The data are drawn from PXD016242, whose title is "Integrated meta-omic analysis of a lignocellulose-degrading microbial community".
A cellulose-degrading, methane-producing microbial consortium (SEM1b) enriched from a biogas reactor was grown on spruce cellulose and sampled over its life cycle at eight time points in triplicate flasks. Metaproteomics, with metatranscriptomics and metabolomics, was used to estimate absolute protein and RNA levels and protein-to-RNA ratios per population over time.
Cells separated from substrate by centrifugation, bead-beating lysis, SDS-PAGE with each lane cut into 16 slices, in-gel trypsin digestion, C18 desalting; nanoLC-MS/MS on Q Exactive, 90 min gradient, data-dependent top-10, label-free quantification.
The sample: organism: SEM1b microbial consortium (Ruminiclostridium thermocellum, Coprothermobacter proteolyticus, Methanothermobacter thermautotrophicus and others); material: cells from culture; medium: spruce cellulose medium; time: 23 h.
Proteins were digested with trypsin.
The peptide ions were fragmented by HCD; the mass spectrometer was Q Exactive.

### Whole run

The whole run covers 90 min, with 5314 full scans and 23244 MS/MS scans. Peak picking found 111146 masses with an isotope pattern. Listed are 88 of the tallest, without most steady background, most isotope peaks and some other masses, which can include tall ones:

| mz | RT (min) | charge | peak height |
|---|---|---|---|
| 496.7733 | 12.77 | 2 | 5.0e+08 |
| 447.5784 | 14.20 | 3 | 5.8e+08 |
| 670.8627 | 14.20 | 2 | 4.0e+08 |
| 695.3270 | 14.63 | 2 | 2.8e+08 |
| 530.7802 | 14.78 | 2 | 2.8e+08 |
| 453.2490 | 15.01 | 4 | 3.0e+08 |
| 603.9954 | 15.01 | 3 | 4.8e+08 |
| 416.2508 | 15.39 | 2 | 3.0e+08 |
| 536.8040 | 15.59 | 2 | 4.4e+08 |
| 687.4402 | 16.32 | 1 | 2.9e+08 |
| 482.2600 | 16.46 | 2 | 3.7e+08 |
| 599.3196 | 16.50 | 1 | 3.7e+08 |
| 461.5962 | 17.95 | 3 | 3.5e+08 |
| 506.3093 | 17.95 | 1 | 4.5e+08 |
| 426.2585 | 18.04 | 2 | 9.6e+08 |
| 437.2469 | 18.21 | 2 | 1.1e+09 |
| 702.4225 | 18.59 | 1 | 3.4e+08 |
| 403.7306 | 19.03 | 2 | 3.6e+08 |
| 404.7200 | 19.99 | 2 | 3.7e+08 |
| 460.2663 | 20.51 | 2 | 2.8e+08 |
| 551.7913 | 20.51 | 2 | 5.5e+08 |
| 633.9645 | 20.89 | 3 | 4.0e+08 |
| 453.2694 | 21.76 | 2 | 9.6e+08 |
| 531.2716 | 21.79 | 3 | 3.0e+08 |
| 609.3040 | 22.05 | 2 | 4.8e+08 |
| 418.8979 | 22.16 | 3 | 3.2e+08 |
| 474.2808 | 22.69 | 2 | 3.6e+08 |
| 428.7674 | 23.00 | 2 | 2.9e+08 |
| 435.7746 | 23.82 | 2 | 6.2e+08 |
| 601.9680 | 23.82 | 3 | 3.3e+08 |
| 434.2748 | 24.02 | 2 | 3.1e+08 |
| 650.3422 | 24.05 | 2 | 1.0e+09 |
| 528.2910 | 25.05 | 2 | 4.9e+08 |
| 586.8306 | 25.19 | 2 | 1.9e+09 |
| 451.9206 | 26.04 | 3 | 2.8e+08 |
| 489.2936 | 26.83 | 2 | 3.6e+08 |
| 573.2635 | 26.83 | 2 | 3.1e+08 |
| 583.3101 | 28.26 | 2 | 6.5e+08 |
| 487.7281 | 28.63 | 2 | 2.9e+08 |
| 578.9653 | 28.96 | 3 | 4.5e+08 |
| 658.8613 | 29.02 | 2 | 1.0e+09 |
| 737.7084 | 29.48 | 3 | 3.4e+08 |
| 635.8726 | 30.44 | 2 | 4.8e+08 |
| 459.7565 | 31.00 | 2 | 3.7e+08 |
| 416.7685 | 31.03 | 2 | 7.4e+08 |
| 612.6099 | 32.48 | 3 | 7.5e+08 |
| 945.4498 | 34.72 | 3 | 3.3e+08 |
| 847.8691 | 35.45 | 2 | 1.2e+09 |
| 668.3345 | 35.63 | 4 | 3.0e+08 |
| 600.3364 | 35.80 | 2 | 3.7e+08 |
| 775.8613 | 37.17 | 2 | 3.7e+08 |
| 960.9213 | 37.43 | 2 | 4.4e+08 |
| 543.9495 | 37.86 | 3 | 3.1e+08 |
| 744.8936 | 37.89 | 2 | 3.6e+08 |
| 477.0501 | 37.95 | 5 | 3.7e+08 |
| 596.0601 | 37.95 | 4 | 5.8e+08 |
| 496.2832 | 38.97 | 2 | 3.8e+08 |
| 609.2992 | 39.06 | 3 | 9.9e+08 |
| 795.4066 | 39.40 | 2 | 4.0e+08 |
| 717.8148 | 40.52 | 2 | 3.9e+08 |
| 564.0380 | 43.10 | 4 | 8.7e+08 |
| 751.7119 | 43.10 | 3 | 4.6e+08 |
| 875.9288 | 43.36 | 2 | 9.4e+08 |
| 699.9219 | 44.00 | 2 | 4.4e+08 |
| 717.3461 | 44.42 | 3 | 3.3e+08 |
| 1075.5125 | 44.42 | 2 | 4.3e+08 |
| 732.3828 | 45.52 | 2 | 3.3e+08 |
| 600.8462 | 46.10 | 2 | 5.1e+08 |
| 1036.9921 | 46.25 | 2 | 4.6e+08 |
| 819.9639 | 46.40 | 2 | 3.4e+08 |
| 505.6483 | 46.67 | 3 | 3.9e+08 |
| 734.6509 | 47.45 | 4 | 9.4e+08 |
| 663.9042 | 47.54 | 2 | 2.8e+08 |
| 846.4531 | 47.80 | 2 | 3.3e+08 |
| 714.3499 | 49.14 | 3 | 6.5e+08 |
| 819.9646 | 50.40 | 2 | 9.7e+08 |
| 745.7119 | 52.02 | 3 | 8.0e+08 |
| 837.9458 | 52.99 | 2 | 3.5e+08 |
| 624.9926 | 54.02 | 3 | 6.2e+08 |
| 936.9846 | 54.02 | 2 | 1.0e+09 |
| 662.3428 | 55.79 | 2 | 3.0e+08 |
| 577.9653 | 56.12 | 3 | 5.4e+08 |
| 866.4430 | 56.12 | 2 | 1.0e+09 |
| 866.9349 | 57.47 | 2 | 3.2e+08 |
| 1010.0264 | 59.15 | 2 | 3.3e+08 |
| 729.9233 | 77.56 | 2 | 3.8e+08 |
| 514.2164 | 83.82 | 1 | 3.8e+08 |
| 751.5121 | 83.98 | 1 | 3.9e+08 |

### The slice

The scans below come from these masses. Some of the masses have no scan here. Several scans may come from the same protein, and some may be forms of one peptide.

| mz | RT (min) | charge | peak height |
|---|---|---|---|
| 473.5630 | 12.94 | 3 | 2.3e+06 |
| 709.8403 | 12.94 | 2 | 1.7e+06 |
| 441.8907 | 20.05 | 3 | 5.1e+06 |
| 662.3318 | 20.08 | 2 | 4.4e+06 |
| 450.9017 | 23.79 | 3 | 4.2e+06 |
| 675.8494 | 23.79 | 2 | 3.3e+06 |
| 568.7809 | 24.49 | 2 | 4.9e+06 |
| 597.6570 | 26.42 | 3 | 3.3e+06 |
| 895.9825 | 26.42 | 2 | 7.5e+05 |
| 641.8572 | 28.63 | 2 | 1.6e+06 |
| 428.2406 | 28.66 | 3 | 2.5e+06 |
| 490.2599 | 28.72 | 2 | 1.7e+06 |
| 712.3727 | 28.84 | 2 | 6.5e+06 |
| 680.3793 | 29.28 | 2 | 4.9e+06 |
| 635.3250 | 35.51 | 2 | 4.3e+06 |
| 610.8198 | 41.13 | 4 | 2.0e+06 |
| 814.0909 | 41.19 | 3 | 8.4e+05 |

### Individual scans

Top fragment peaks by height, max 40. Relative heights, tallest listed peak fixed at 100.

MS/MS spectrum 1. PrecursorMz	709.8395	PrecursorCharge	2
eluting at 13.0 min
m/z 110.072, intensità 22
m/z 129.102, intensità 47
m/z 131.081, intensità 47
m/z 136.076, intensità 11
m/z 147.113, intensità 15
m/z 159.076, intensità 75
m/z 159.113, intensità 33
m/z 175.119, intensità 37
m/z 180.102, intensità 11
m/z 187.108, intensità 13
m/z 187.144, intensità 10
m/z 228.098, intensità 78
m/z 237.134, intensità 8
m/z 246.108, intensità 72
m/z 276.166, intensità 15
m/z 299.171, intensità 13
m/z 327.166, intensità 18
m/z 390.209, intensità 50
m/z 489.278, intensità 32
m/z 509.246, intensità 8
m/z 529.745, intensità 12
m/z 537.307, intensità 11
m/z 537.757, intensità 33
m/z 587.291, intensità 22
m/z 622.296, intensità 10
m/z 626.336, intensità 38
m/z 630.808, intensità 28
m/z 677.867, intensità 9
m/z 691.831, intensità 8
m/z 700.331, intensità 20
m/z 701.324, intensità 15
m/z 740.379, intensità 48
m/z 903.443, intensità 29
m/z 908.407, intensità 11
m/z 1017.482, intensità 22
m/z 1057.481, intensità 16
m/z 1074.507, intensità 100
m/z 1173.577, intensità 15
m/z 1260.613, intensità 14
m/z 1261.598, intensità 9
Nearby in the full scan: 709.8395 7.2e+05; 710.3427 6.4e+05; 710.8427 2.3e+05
Top candidate: SASVGNYNHVNTR
Confidence: probable
Protein: MotA/TolQ/ExbB proton channel domain-containing protein (Cthe_0320, A3DC79, Acetivibrio thermocellus)
Ions assigned:
110.072: imm(H)
131.081: a2
136.076: imm(Y)
159.076: b2
159.113: internal SV-28
175.119: y1
187.108: internal SV
228.098: b3-18
237.134: internal HV
246.108: b3
276.166: y2
327.166: b4-18
390.209: y3
489.278: y4
509.246: y8^2
537.757: y9^2
587.291: y10^2
622.296: y11-17^2
626.336: y5
630.808: y11^2
701.324: p-17^2
740.379: y6
903.443: y7
1017.482: y8
1057.481: y9-17
1074.507: y9
1173.577: y10
1260.613: y11

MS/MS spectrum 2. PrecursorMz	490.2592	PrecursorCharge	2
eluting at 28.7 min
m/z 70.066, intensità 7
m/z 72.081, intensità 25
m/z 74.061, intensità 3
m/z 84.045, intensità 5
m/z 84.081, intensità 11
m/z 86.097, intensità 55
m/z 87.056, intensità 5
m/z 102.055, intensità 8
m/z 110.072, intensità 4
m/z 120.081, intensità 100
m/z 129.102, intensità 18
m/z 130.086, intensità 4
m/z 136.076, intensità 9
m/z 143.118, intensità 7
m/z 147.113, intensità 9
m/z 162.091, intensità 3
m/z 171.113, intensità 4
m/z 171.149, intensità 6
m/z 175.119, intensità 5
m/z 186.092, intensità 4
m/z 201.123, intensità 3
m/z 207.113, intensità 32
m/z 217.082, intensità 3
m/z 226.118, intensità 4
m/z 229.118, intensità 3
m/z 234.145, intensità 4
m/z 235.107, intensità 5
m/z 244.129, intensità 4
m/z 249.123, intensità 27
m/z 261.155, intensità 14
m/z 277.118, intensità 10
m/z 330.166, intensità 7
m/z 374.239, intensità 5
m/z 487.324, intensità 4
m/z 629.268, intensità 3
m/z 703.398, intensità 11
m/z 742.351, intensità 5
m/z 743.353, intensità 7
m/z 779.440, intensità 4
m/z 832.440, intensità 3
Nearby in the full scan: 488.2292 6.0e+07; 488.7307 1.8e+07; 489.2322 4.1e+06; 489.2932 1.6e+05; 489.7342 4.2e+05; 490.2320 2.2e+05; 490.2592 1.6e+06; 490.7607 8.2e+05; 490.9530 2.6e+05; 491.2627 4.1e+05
Top candidate: FETDLLNK
Confidence: confident
Protein: MotA/TolQ/ExbB proton channel domain-containing protein (Cthe_0320, A3DC79, Acetivibrio thermocellus)
Ions assigned:
74.061: imm(T)
84.045: imm(E-18)
84.081: imm(K-17)
86.097: imm(L/I)
87.056: imm(N)
102.055: imm(E)
120.081: imm(F)
129.102: y1-18
130.086: y1-17
147.113: y1
201.123: internal DL-28
217.082: internal TD
229.118: internal DL
244.129: y2-17
249.123: a2
261.155: y2
277.118: b2
330.166: internal TDL
374.239: y3
487.324: y4
703.398: y6
832.440: y7

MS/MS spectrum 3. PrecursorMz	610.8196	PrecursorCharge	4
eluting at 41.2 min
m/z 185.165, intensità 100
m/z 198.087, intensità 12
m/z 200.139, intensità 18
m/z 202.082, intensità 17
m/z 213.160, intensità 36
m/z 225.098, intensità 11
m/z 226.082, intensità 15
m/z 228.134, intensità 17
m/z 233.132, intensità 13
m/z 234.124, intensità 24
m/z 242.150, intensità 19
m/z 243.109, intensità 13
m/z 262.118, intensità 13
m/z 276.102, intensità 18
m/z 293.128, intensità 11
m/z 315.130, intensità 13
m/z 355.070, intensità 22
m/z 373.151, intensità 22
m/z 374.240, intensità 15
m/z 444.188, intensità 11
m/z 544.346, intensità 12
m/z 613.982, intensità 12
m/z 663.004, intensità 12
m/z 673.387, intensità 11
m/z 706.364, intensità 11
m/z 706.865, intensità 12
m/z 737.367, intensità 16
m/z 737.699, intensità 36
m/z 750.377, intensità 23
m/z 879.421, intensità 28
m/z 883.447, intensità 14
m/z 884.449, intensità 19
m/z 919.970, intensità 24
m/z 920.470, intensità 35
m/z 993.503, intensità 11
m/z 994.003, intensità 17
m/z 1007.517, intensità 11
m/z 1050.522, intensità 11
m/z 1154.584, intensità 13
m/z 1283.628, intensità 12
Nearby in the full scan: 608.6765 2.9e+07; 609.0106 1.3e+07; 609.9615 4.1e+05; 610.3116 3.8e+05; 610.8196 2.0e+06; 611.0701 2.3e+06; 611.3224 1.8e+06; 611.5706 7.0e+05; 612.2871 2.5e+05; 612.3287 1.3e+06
Top candidate: VLQNFAENIKEFKEFNDNLK
Confidence: confident
Protein: MotA/TolQ/ExbB proton channel domain-containing protein (Cthe_0320, A3DC79, Acetivibrio thermocellus)
Ions assigned:
185.165: a2
200.139: internal NI-28
213.160: b2
228.134: internal NI
234.124: internal NF-28
242.150: internal LQ
243.109: internal QN
262.118: internal NF
315.130: internal AEN
374.240: y3
706.364: y11^2
706.865: y11^2 iso1
750.377: y6
879.421: y7
884.449: y14^2
919.970: y15^2
920.470: y15^2 iso1
993.503: y16^2
994.003: y16^2 iso1
1007.517: y8
1050.522: y17^2
1154.584: y9
1283.628: y10

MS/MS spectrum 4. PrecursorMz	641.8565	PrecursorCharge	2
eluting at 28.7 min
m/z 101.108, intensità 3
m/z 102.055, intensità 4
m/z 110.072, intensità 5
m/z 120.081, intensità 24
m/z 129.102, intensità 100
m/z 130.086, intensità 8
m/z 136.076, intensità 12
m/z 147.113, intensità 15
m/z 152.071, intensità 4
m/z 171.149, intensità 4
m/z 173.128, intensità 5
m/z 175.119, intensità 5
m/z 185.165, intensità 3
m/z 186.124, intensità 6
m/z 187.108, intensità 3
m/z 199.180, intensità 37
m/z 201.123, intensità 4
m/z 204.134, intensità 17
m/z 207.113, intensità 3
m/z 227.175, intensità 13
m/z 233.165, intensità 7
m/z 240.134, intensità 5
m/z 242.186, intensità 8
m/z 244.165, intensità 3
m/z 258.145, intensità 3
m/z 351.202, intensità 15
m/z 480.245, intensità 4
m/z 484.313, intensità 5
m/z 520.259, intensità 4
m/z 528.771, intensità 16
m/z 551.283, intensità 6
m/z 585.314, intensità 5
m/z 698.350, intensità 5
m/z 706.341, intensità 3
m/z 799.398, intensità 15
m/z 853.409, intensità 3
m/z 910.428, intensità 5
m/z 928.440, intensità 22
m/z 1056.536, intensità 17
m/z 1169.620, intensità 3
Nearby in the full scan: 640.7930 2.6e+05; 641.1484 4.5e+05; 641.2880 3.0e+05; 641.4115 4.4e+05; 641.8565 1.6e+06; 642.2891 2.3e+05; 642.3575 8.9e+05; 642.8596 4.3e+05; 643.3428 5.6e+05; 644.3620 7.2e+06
Top candidate: ILKETFAEFGK
Confidence: confident
Protein: MotA/TolQ/ExbB proton channel domain-containing protein (Cthe_0320, A3DC79, Acetivibrio thermocellus)
Ions assigned:
101.108: imm(K)
102.055: imm(E)
120.081: imm(F)
129.102: y1-18
130.086: y1-17
147.113: y1
186.124: y2-18
187.108: y2-17
199.180: a2
204.134: y2
227.175: b2
240.134: internal KE-18
242.186: internal LK
258.145: internal KE
351.202: y3
480.245: y4
484.313: b4
520.259: y9-17^2
528.771: y9^2
551.283: y5
585.314: y10^2
698.350: y6
799.398: y7
910.428: y8-18
928.440: y8
1056.536: y9
1169.620: y10

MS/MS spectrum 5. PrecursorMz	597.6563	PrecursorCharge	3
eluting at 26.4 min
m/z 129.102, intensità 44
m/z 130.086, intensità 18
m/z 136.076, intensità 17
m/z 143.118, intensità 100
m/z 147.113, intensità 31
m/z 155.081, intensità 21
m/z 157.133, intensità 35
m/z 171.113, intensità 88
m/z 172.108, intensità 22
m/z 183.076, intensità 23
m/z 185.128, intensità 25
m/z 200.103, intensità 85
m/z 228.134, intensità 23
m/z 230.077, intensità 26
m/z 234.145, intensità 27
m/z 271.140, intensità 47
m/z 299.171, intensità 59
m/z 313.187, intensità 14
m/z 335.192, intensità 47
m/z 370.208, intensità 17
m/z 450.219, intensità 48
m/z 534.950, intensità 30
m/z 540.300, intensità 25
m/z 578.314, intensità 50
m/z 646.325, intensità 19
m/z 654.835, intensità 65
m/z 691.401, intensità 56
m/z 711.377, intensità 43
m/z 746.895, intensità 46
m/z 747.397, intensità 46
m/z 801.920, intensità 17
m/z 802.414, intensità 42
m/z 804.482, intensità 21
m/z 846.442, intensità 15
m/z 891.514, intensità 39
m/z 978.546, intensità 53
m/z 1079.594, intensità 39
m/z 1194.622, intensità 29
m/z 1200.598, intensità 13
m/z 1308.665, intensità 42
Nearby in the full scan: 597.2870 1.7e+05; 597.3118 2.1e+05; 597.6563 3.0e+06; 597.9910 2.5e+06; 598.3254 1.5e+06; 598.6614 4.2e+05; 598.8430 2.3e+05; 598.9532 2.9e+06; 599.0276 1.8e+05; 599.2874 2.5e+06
Top candidate: VAQALNDTSSILKDTSK
Confidence: confident
Protein: MotA/TolQ/ExbB proton channel domain-containing protein (Cthe_0320, A3DC79, Acetivibrio thermocellus)
Ions assigned:
129.102: y1-18
130.086: y1-17
143.118: a2
147.113: y1
157.133: internal AL-28
171.113: b2
172.108: internal AQ-28
185.128: internal AL
200.103: internal AQ
228.134: internal LN
230.077: internal ND
234.145: y2
271.140: internal AQA
299.171: b3
313.187: internal QAL
335.192: y3
370.208: b4
450.219: y4
540.300: y10^2
578.314: y5
646.325: y12-17^2
654.835: y12^2
691.401: y6
711.377: y13^2
746.895: y14^2
747.397: y14^2 iso1
801.920: y15-18^2
802.414: y15-17^2
804.482: y7
846.442: y16^2
891.514: y8
978.546: y9
1079.594: y10
1194.622: y11
1308.665: y12

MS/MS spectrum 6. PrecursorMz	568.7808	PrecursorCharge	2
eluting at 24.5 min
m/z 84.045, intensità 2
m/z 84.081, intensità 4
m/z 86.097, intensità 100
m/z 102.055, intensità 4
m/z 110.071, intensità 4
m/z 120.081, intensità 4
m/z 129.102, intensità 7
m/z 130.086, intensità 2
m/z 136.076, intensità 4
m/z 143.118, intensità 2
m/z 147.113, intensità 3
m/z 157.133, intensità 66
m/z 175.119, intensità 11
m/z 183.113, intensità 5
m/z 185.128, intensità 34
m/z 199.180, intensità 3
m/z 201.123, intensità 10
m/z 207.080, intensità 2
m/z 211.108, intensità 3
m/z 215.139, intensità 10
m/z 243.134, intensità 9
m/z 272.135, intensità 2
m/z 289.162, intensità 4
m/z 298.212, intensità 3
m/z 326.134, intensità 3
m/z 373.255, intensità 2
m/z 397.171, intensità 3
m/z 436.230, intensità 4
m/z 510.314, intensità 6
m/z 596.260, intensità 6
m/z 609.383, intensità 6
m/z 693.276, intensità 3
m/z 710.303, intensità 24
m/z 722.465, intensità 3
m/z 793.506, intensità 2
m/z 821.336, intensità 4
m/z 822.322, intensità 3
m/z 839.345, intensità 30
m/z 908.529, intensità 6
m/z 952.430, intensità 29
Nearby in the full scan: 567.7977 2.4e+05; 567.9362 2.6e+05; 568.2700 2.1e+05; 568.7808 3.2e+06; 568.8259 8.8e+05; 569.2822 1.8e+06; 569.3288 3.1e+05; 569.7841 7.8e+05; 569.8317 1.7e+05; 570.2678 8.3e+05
Top candidate: AIIENC(cam)FNR
Confidence: confident
Protein: MotA/TolQ/ExbB proton channel domain-containing protein (Cthe_0320, A3DC79, Acetivibrio thermocellus)
Ions assigned:
84.045: imm(E-18)
86.097: imm(L/I)
102.055: imm(E)
120.081: imm(F)
157.133: a2
175.119: y1
185.128: b2
215.139: internal IE-28
243.134: internal IE
272.135: y2-17
289.162: y2
298.212: b3
436.230: y3
596.260: y4
693.276: y5-17
710.303: y5
821.336: y6-18
822.322: y6-17
839.345: y6
952.430: y7

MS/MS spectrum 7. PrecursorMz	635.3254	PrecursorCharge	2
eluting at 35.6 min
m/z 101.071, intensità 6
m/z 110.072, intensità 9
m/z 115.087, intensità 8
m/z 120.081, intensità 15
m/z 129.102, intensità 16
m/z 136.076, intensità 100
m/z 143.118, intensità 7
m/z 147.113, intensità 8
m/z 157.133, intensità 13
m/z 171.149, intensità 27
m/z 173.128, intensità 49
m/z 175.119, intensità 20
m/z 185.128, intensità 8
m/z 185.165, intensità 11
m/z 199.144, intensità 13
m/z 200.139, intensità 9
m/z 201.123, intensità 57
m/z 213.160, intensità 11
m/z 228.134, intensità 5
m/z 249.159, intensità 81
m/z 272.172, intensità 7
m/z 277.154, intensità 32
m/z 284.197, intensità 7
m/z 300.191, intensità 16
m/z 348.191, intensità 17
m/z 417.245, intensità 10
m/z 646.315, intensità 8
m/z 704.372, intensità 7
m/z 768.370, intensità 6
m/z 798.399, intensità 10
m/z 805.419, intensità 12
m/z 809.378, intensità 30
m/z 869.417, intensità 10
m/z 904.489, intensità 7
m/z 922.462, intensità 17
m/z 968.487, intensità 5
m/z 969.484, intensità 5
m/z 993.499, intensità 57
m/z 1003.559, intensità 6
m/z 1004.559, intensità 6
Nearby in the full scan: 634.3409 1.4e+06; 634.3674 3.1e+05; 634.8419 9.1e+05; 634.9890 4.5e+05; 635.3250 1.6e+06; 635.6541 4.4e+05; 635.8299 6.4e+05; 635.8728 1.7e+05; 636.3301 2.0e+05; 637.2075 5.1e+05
Top candidate: YIAIYNDLER
Confidence: probable
Protein: MotA/TolQ/ExbB proton channel domain-containing protein (Cthe_0320, A3DC79, Acetivibrio thermocellus)
Ions assigned:
136.076: imm(Y)
157.133: internal IA-28
175.119: y1
185.128: internal IA
249.159: a2
277.154: b2
348.191: b3
417.245: y3
646.315: y5
809.378: y6
922.462: y7
993.499: y8

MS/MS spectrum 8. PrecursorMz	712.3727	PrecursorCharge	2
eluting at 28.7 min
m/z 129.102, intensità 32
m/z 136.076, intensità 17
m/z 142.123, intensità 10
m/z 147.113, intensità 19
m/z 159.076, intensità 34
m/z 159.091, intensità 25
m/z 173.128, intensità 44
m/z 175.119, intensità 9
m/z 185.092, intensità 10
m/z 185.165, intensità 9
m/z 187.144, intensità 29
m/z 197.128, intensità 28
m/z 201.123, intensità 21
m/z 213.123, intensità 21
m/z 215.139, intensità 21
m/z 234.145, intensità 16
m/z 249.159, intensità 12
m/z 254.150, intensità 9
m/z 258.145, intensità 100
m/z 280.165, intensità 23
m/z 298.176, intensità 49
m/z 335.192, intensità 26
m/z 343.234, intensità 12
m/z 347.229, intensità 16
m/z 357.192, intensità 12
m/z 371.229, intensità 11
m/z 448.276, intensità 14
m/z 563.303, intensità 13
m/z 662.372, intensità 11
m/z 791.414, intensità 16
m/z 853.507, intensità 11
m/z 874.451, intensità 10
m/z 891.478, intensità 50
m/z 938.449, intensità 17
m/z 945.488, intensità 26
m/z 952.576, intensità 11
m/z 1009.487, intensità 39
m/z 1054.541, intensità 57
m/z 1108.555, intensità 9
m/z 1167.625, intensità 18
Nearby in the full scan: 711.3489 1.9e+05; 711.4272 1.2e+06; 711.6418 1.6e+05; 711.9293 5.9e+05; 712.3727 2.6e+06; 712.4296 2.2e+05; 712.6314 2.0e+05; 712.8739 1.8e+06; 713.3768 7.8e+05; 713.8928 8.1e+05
Top candidate: LTTVAM(ox)EVDITSK
Confidence: confident
Protein: MotA/TolQ/ExbB proton channel domain-containing protein (Cthe_0320, A3DC79, Acetivibrio thermocellus)
Ions assigned:
129.102: y1-18
147.113: y1
187.144: a2
197.128: b2-18
215.139: b2
234.145: y2
298.176: b3-18
335.192: y3
448.276: y4
563.303: y5
662.372: y6
791.414: y7
874.451: y8-64
938.449: y8
945.488: y9-64
1009.487: y9
1108.555: y10

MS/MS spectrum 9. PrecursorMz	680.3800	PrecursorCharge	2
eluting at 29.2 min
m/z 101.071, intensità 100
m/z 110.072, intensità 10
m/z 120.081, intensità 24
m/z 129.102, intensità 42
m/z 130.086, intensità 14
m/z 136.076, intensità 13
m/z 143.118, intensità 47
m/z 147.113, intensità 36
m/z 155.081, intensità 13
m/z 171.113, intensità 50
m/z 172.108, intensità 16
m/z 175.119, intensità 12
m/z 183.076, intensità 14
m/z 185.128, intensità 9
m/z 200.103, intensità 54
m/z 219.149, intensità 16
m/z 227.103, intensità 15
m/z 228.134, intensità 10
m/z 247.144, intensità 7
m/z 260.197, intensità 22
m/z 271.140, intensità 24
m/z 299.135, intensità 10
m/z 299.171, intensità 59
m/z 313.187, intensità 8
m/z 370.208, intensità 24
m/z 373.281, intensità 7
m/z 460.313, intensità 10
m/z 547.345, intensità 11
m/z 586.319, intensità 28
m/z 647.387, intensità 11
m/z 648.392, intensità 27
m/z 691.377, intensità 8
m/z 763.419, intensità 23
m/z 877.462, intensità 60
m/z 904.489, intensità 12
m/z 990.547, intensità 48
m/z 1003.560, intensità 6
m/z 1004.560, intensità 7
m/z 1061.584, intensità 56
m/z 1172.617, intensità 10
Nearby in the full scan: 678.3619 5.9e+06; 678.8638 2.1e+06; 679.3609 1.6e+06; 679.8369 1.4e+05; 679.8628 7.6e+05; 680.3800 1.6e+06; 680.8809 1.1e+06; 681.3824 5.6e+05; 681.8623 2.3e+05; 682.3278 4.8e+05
Relative to scan 5, the neutral mass is about 431.20 Da lighter. Shared peaks include scan 5's b2, b3, b4 and y1. Moved by the same mass: that scan's y6 to 260.197 (y2 here), y7 to 373.281 (y3 here), y8 to 460.313 (y4 here), y9 to 547.345 (y5 here), y10 to 648.392 (y6 here).
Top candidate: VAQALNDTSSILK
Confidence: confident
Protein: MotA/TolQ/ExbB proton channel domain-containing protein (Cthe_0320, A3DC79, Acetivibrio thermocellus)
Ions assigned:
101.071: imm(Q)
129.102: y1-18
130.086: y1-17
143.118: a2
147.113: y1
171.113: b2
172.108: internal AQ-28
185.128: internal AL
200.103: internal AQ
228.134: internal LN
260.197: y2
271.140: internal AQA
299.171: b3
313.187: internal QAL
370.208: b4
373.281: y3
460.313: y4
547.345: y5
586.319: y11-18^2
648.392: y6
763.419: y7
877.462: y8
990.547: y9
1061.584: y10
1172.617: y11-17

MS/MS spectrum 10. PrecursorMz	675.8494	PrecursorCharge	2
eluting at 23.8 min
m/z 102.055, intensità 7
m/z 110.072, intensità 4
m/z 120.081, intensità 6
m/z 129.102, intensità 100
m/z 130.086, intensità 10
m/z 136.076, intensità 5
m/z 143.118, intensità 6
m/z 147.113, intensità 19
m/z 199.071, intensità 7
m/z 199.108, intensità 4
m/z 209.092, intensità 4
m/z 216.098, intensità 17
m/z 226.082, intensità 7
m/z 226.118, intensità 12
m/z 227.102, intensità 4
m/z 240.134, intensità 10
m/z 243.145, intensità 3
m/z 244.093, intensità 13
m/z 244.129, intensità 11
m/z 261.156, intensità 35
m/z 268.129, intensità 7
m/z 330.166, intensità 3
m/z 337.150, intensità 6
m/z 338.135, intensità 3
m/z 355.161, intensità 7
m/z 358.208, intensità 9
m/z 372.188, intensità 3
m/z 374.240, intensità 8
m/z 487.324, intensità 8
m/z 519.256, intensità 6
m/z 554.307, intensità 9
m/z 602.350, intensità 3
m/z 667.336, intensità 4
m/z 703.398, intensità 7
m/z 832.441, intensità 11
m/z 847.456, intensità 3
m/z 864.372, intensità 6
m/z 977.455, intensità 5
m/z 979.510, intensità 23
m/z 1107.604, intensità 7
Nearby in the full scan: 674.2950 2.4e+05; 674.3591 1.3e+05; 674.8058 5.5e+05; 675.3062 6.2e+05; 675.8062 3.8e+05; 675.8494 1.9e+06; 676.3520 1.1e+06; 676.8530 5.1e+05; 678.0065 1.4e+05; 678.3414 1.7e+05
Relative to scan 2, the neutral mass is about 371.18 Da heavier. The peaks in common include that scan's y1, y2, y3, y4, y6 and y7.
Top candidate: NEKFETDLLNK
Confidence: confident
Protein: MotA/TolQ/ExbB proton channel domain-containing protein (Cthe_0320, A3DC79, Acetivibrio thermocellus)
Ions assigned:
102.055: imm(E)
120.081: imm(F)
129.102: y1-18
130.086: y1-17
147.113: y1
216.098: a2
226.082: b2-18
243.145: y2-18
244.093: b2
244.129: y2-17
261.156: y2
330.166: internal TDL
355.161: b3-17
372.188: b3
374.240: y3
487.324: y4
519.256: b4
554.307: y9^2
602.350: y5
667.336: p-17^2
703.398: y6
832.441: y7
864.372: b7
977.455: b8
979.510: y8
1107.604: y9

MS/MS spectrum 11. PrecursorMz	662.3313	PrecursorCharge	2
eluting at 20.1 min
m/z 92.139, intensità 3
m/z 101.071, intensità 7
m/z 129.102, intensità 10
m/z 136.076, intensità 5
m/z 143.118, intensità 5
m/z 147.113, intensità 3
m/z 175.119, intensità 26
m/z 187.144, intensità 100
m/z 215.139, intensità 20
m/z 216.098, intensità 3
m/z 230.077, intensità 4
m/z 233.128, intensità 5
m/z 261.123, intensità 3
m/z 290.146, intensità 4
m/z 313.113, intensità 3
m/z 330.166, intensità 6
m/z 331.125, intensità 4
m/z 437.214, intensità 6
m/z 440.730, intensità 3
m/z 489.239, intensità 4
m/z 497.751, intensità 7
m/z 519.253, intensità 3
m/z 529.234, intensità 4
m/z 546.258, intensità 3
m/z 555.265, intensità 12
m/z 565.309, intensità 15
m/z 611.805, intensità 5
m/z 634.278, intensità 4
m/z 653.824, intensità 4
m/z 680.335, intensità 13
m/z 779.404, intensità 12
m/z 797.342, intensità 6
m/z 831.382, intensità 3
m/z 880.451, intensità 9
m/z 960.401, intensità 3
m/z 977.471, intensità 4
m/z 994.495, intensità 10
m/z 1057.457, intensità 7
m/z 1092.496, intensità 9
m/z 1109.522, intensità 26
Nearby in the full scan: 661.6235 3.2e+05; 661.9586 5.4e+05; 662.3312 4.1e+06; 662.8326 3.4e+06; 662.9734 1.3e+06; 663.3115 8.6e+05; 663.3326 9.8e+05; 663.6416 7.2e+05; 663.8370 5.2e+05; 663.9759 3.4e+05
Top candidate: TLDNTVDKFDR
Confidence: confident
Protein: MotA/TolQ/ExbB proton channel domain-containing protein (Cthe_0320, A3DC79, Acetivibrio thermocellus)
Ions assigned:
175.119: y1
187.144: a2
215.139: b2
216.098: internal NT
230.077: internal DN
290.146: y2
313.113: internal DNT-18
330.166: b3
331.125: internal DNT
437.214: y3
440.730: y7^2
489.239: y8-17^2
497.751: y8^2
546.258: y9-18^2
555.265: y9^2
565.309: y4
611.805: y10^2
653.824: p-17^2
680.335: y5
779.404: y6
880.451: y7
977.471: y8-17
994.495: y8
1092.496: y9-17
1109.522: y9
Probable co-eluting peptide: LKGSESNDVPYYDEASGR (3+), giving y5 519.253, y6 634.278, y7 797.342, b8 831.382, y8 960.401, y9 1057.457

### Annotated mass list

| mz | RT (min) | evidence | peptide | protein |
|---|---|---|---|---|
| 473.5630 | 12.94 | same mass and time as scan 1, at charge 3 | SASVGNYNHVNTR | MotA/TolQ/ExbB proton channel domain-containing protein (A3DC79) |
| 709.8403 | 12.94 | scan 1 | SASVGNYNHVNTR | MotA/TolQ/ExbB proton channel domain-containing protein (A3DC79) |
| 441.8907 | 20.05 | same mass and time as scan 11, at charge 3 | TLDNTVDKFDR | MotA/TolQ/ExbB proton channel domain-containing protein (A3DC79) |
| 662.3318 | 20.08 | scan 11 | TLDNTVDKFDR | MotA/TolQ/ExbB proton channel domain-containing protein (A3DC79) |
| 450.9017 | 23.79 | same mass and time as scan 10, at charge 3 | NEKFETDLLNK | MotA/TolQ/ExbB proton channel domain-containing protein (A3DC79) |
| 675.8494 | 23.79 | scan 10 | NEKFETDLLNK | MotA/TolQ/ExbB proton channel domain-containing protein (A3DC79) |
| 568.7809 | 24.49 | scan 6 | AIIENC(cam)FNR | MotA/TolQ/ExbB proton channel domain-containing protein (A3DC79) |
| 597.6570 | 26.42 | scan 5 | VAQALNDTSSILKDTSK | MotA/TolQ/ExbB proton channel domain-containing protein (A3DC79) |
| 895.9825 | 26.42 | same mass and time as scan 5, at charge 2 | VAQALNDTSSILKDTSK | MotA/TolQ/ExbB proton channel domain-containing protein (A3DC79) |
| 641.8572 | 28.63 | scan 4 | ILKETFAEFGK | MotA/TolQ/ExbB proton channel domain-containing protein (A3DC79) |
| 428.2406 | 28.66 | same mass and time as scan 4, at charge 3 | ILKETFAEFGK | MotA/TolQ/ExbB proton channel domain-containing protein (A3DC79) |
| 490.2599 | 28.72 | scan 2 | FETDLLNK | MotA/TolQ/ExbB proton channel domain-containing protein (A3DC79) |
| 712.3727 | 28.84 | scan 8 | LTTVAM(ox)EVDITSK | MotA/TolQ/ExbB proton channel domain-containing protein (A3DC79) |
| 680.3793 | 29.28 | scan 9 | VAQALNDTSSILK | MotA/TolQ/ExbB proton channel domain-containing protein (A3DC79) |
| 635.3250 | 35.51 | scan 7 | YIAIYNDLER | MotA/TolQ/ExbB proton channel domain-containing protein (A3DC79) |
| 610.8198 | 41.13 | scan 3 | VLQNFAENIKEFKEFNDNLK | MotA/TolQ/ExbB proton channel domain-containing protein (A3DC79) |
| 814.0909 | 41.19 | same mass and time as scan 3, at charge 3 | VLQNFAENIKEFKEFNDNLK | MotA/TolQ/ExbB proton channel domain-containing protein (A3DC79) |

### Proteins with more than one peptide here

- Scans 1, 2, 3, 4, 5, 6, 7, 8, 9, 10 and 11: 11 peptides of MotA/TolQ/ExbB proton channel domain-containing protein (Cthe_0320, A3DC79, Acetivibrio thermocellus). These scans cover residues 40-49, 55-65, 72-93, 217-227, 244-287 and 300-316 of its 488 residues.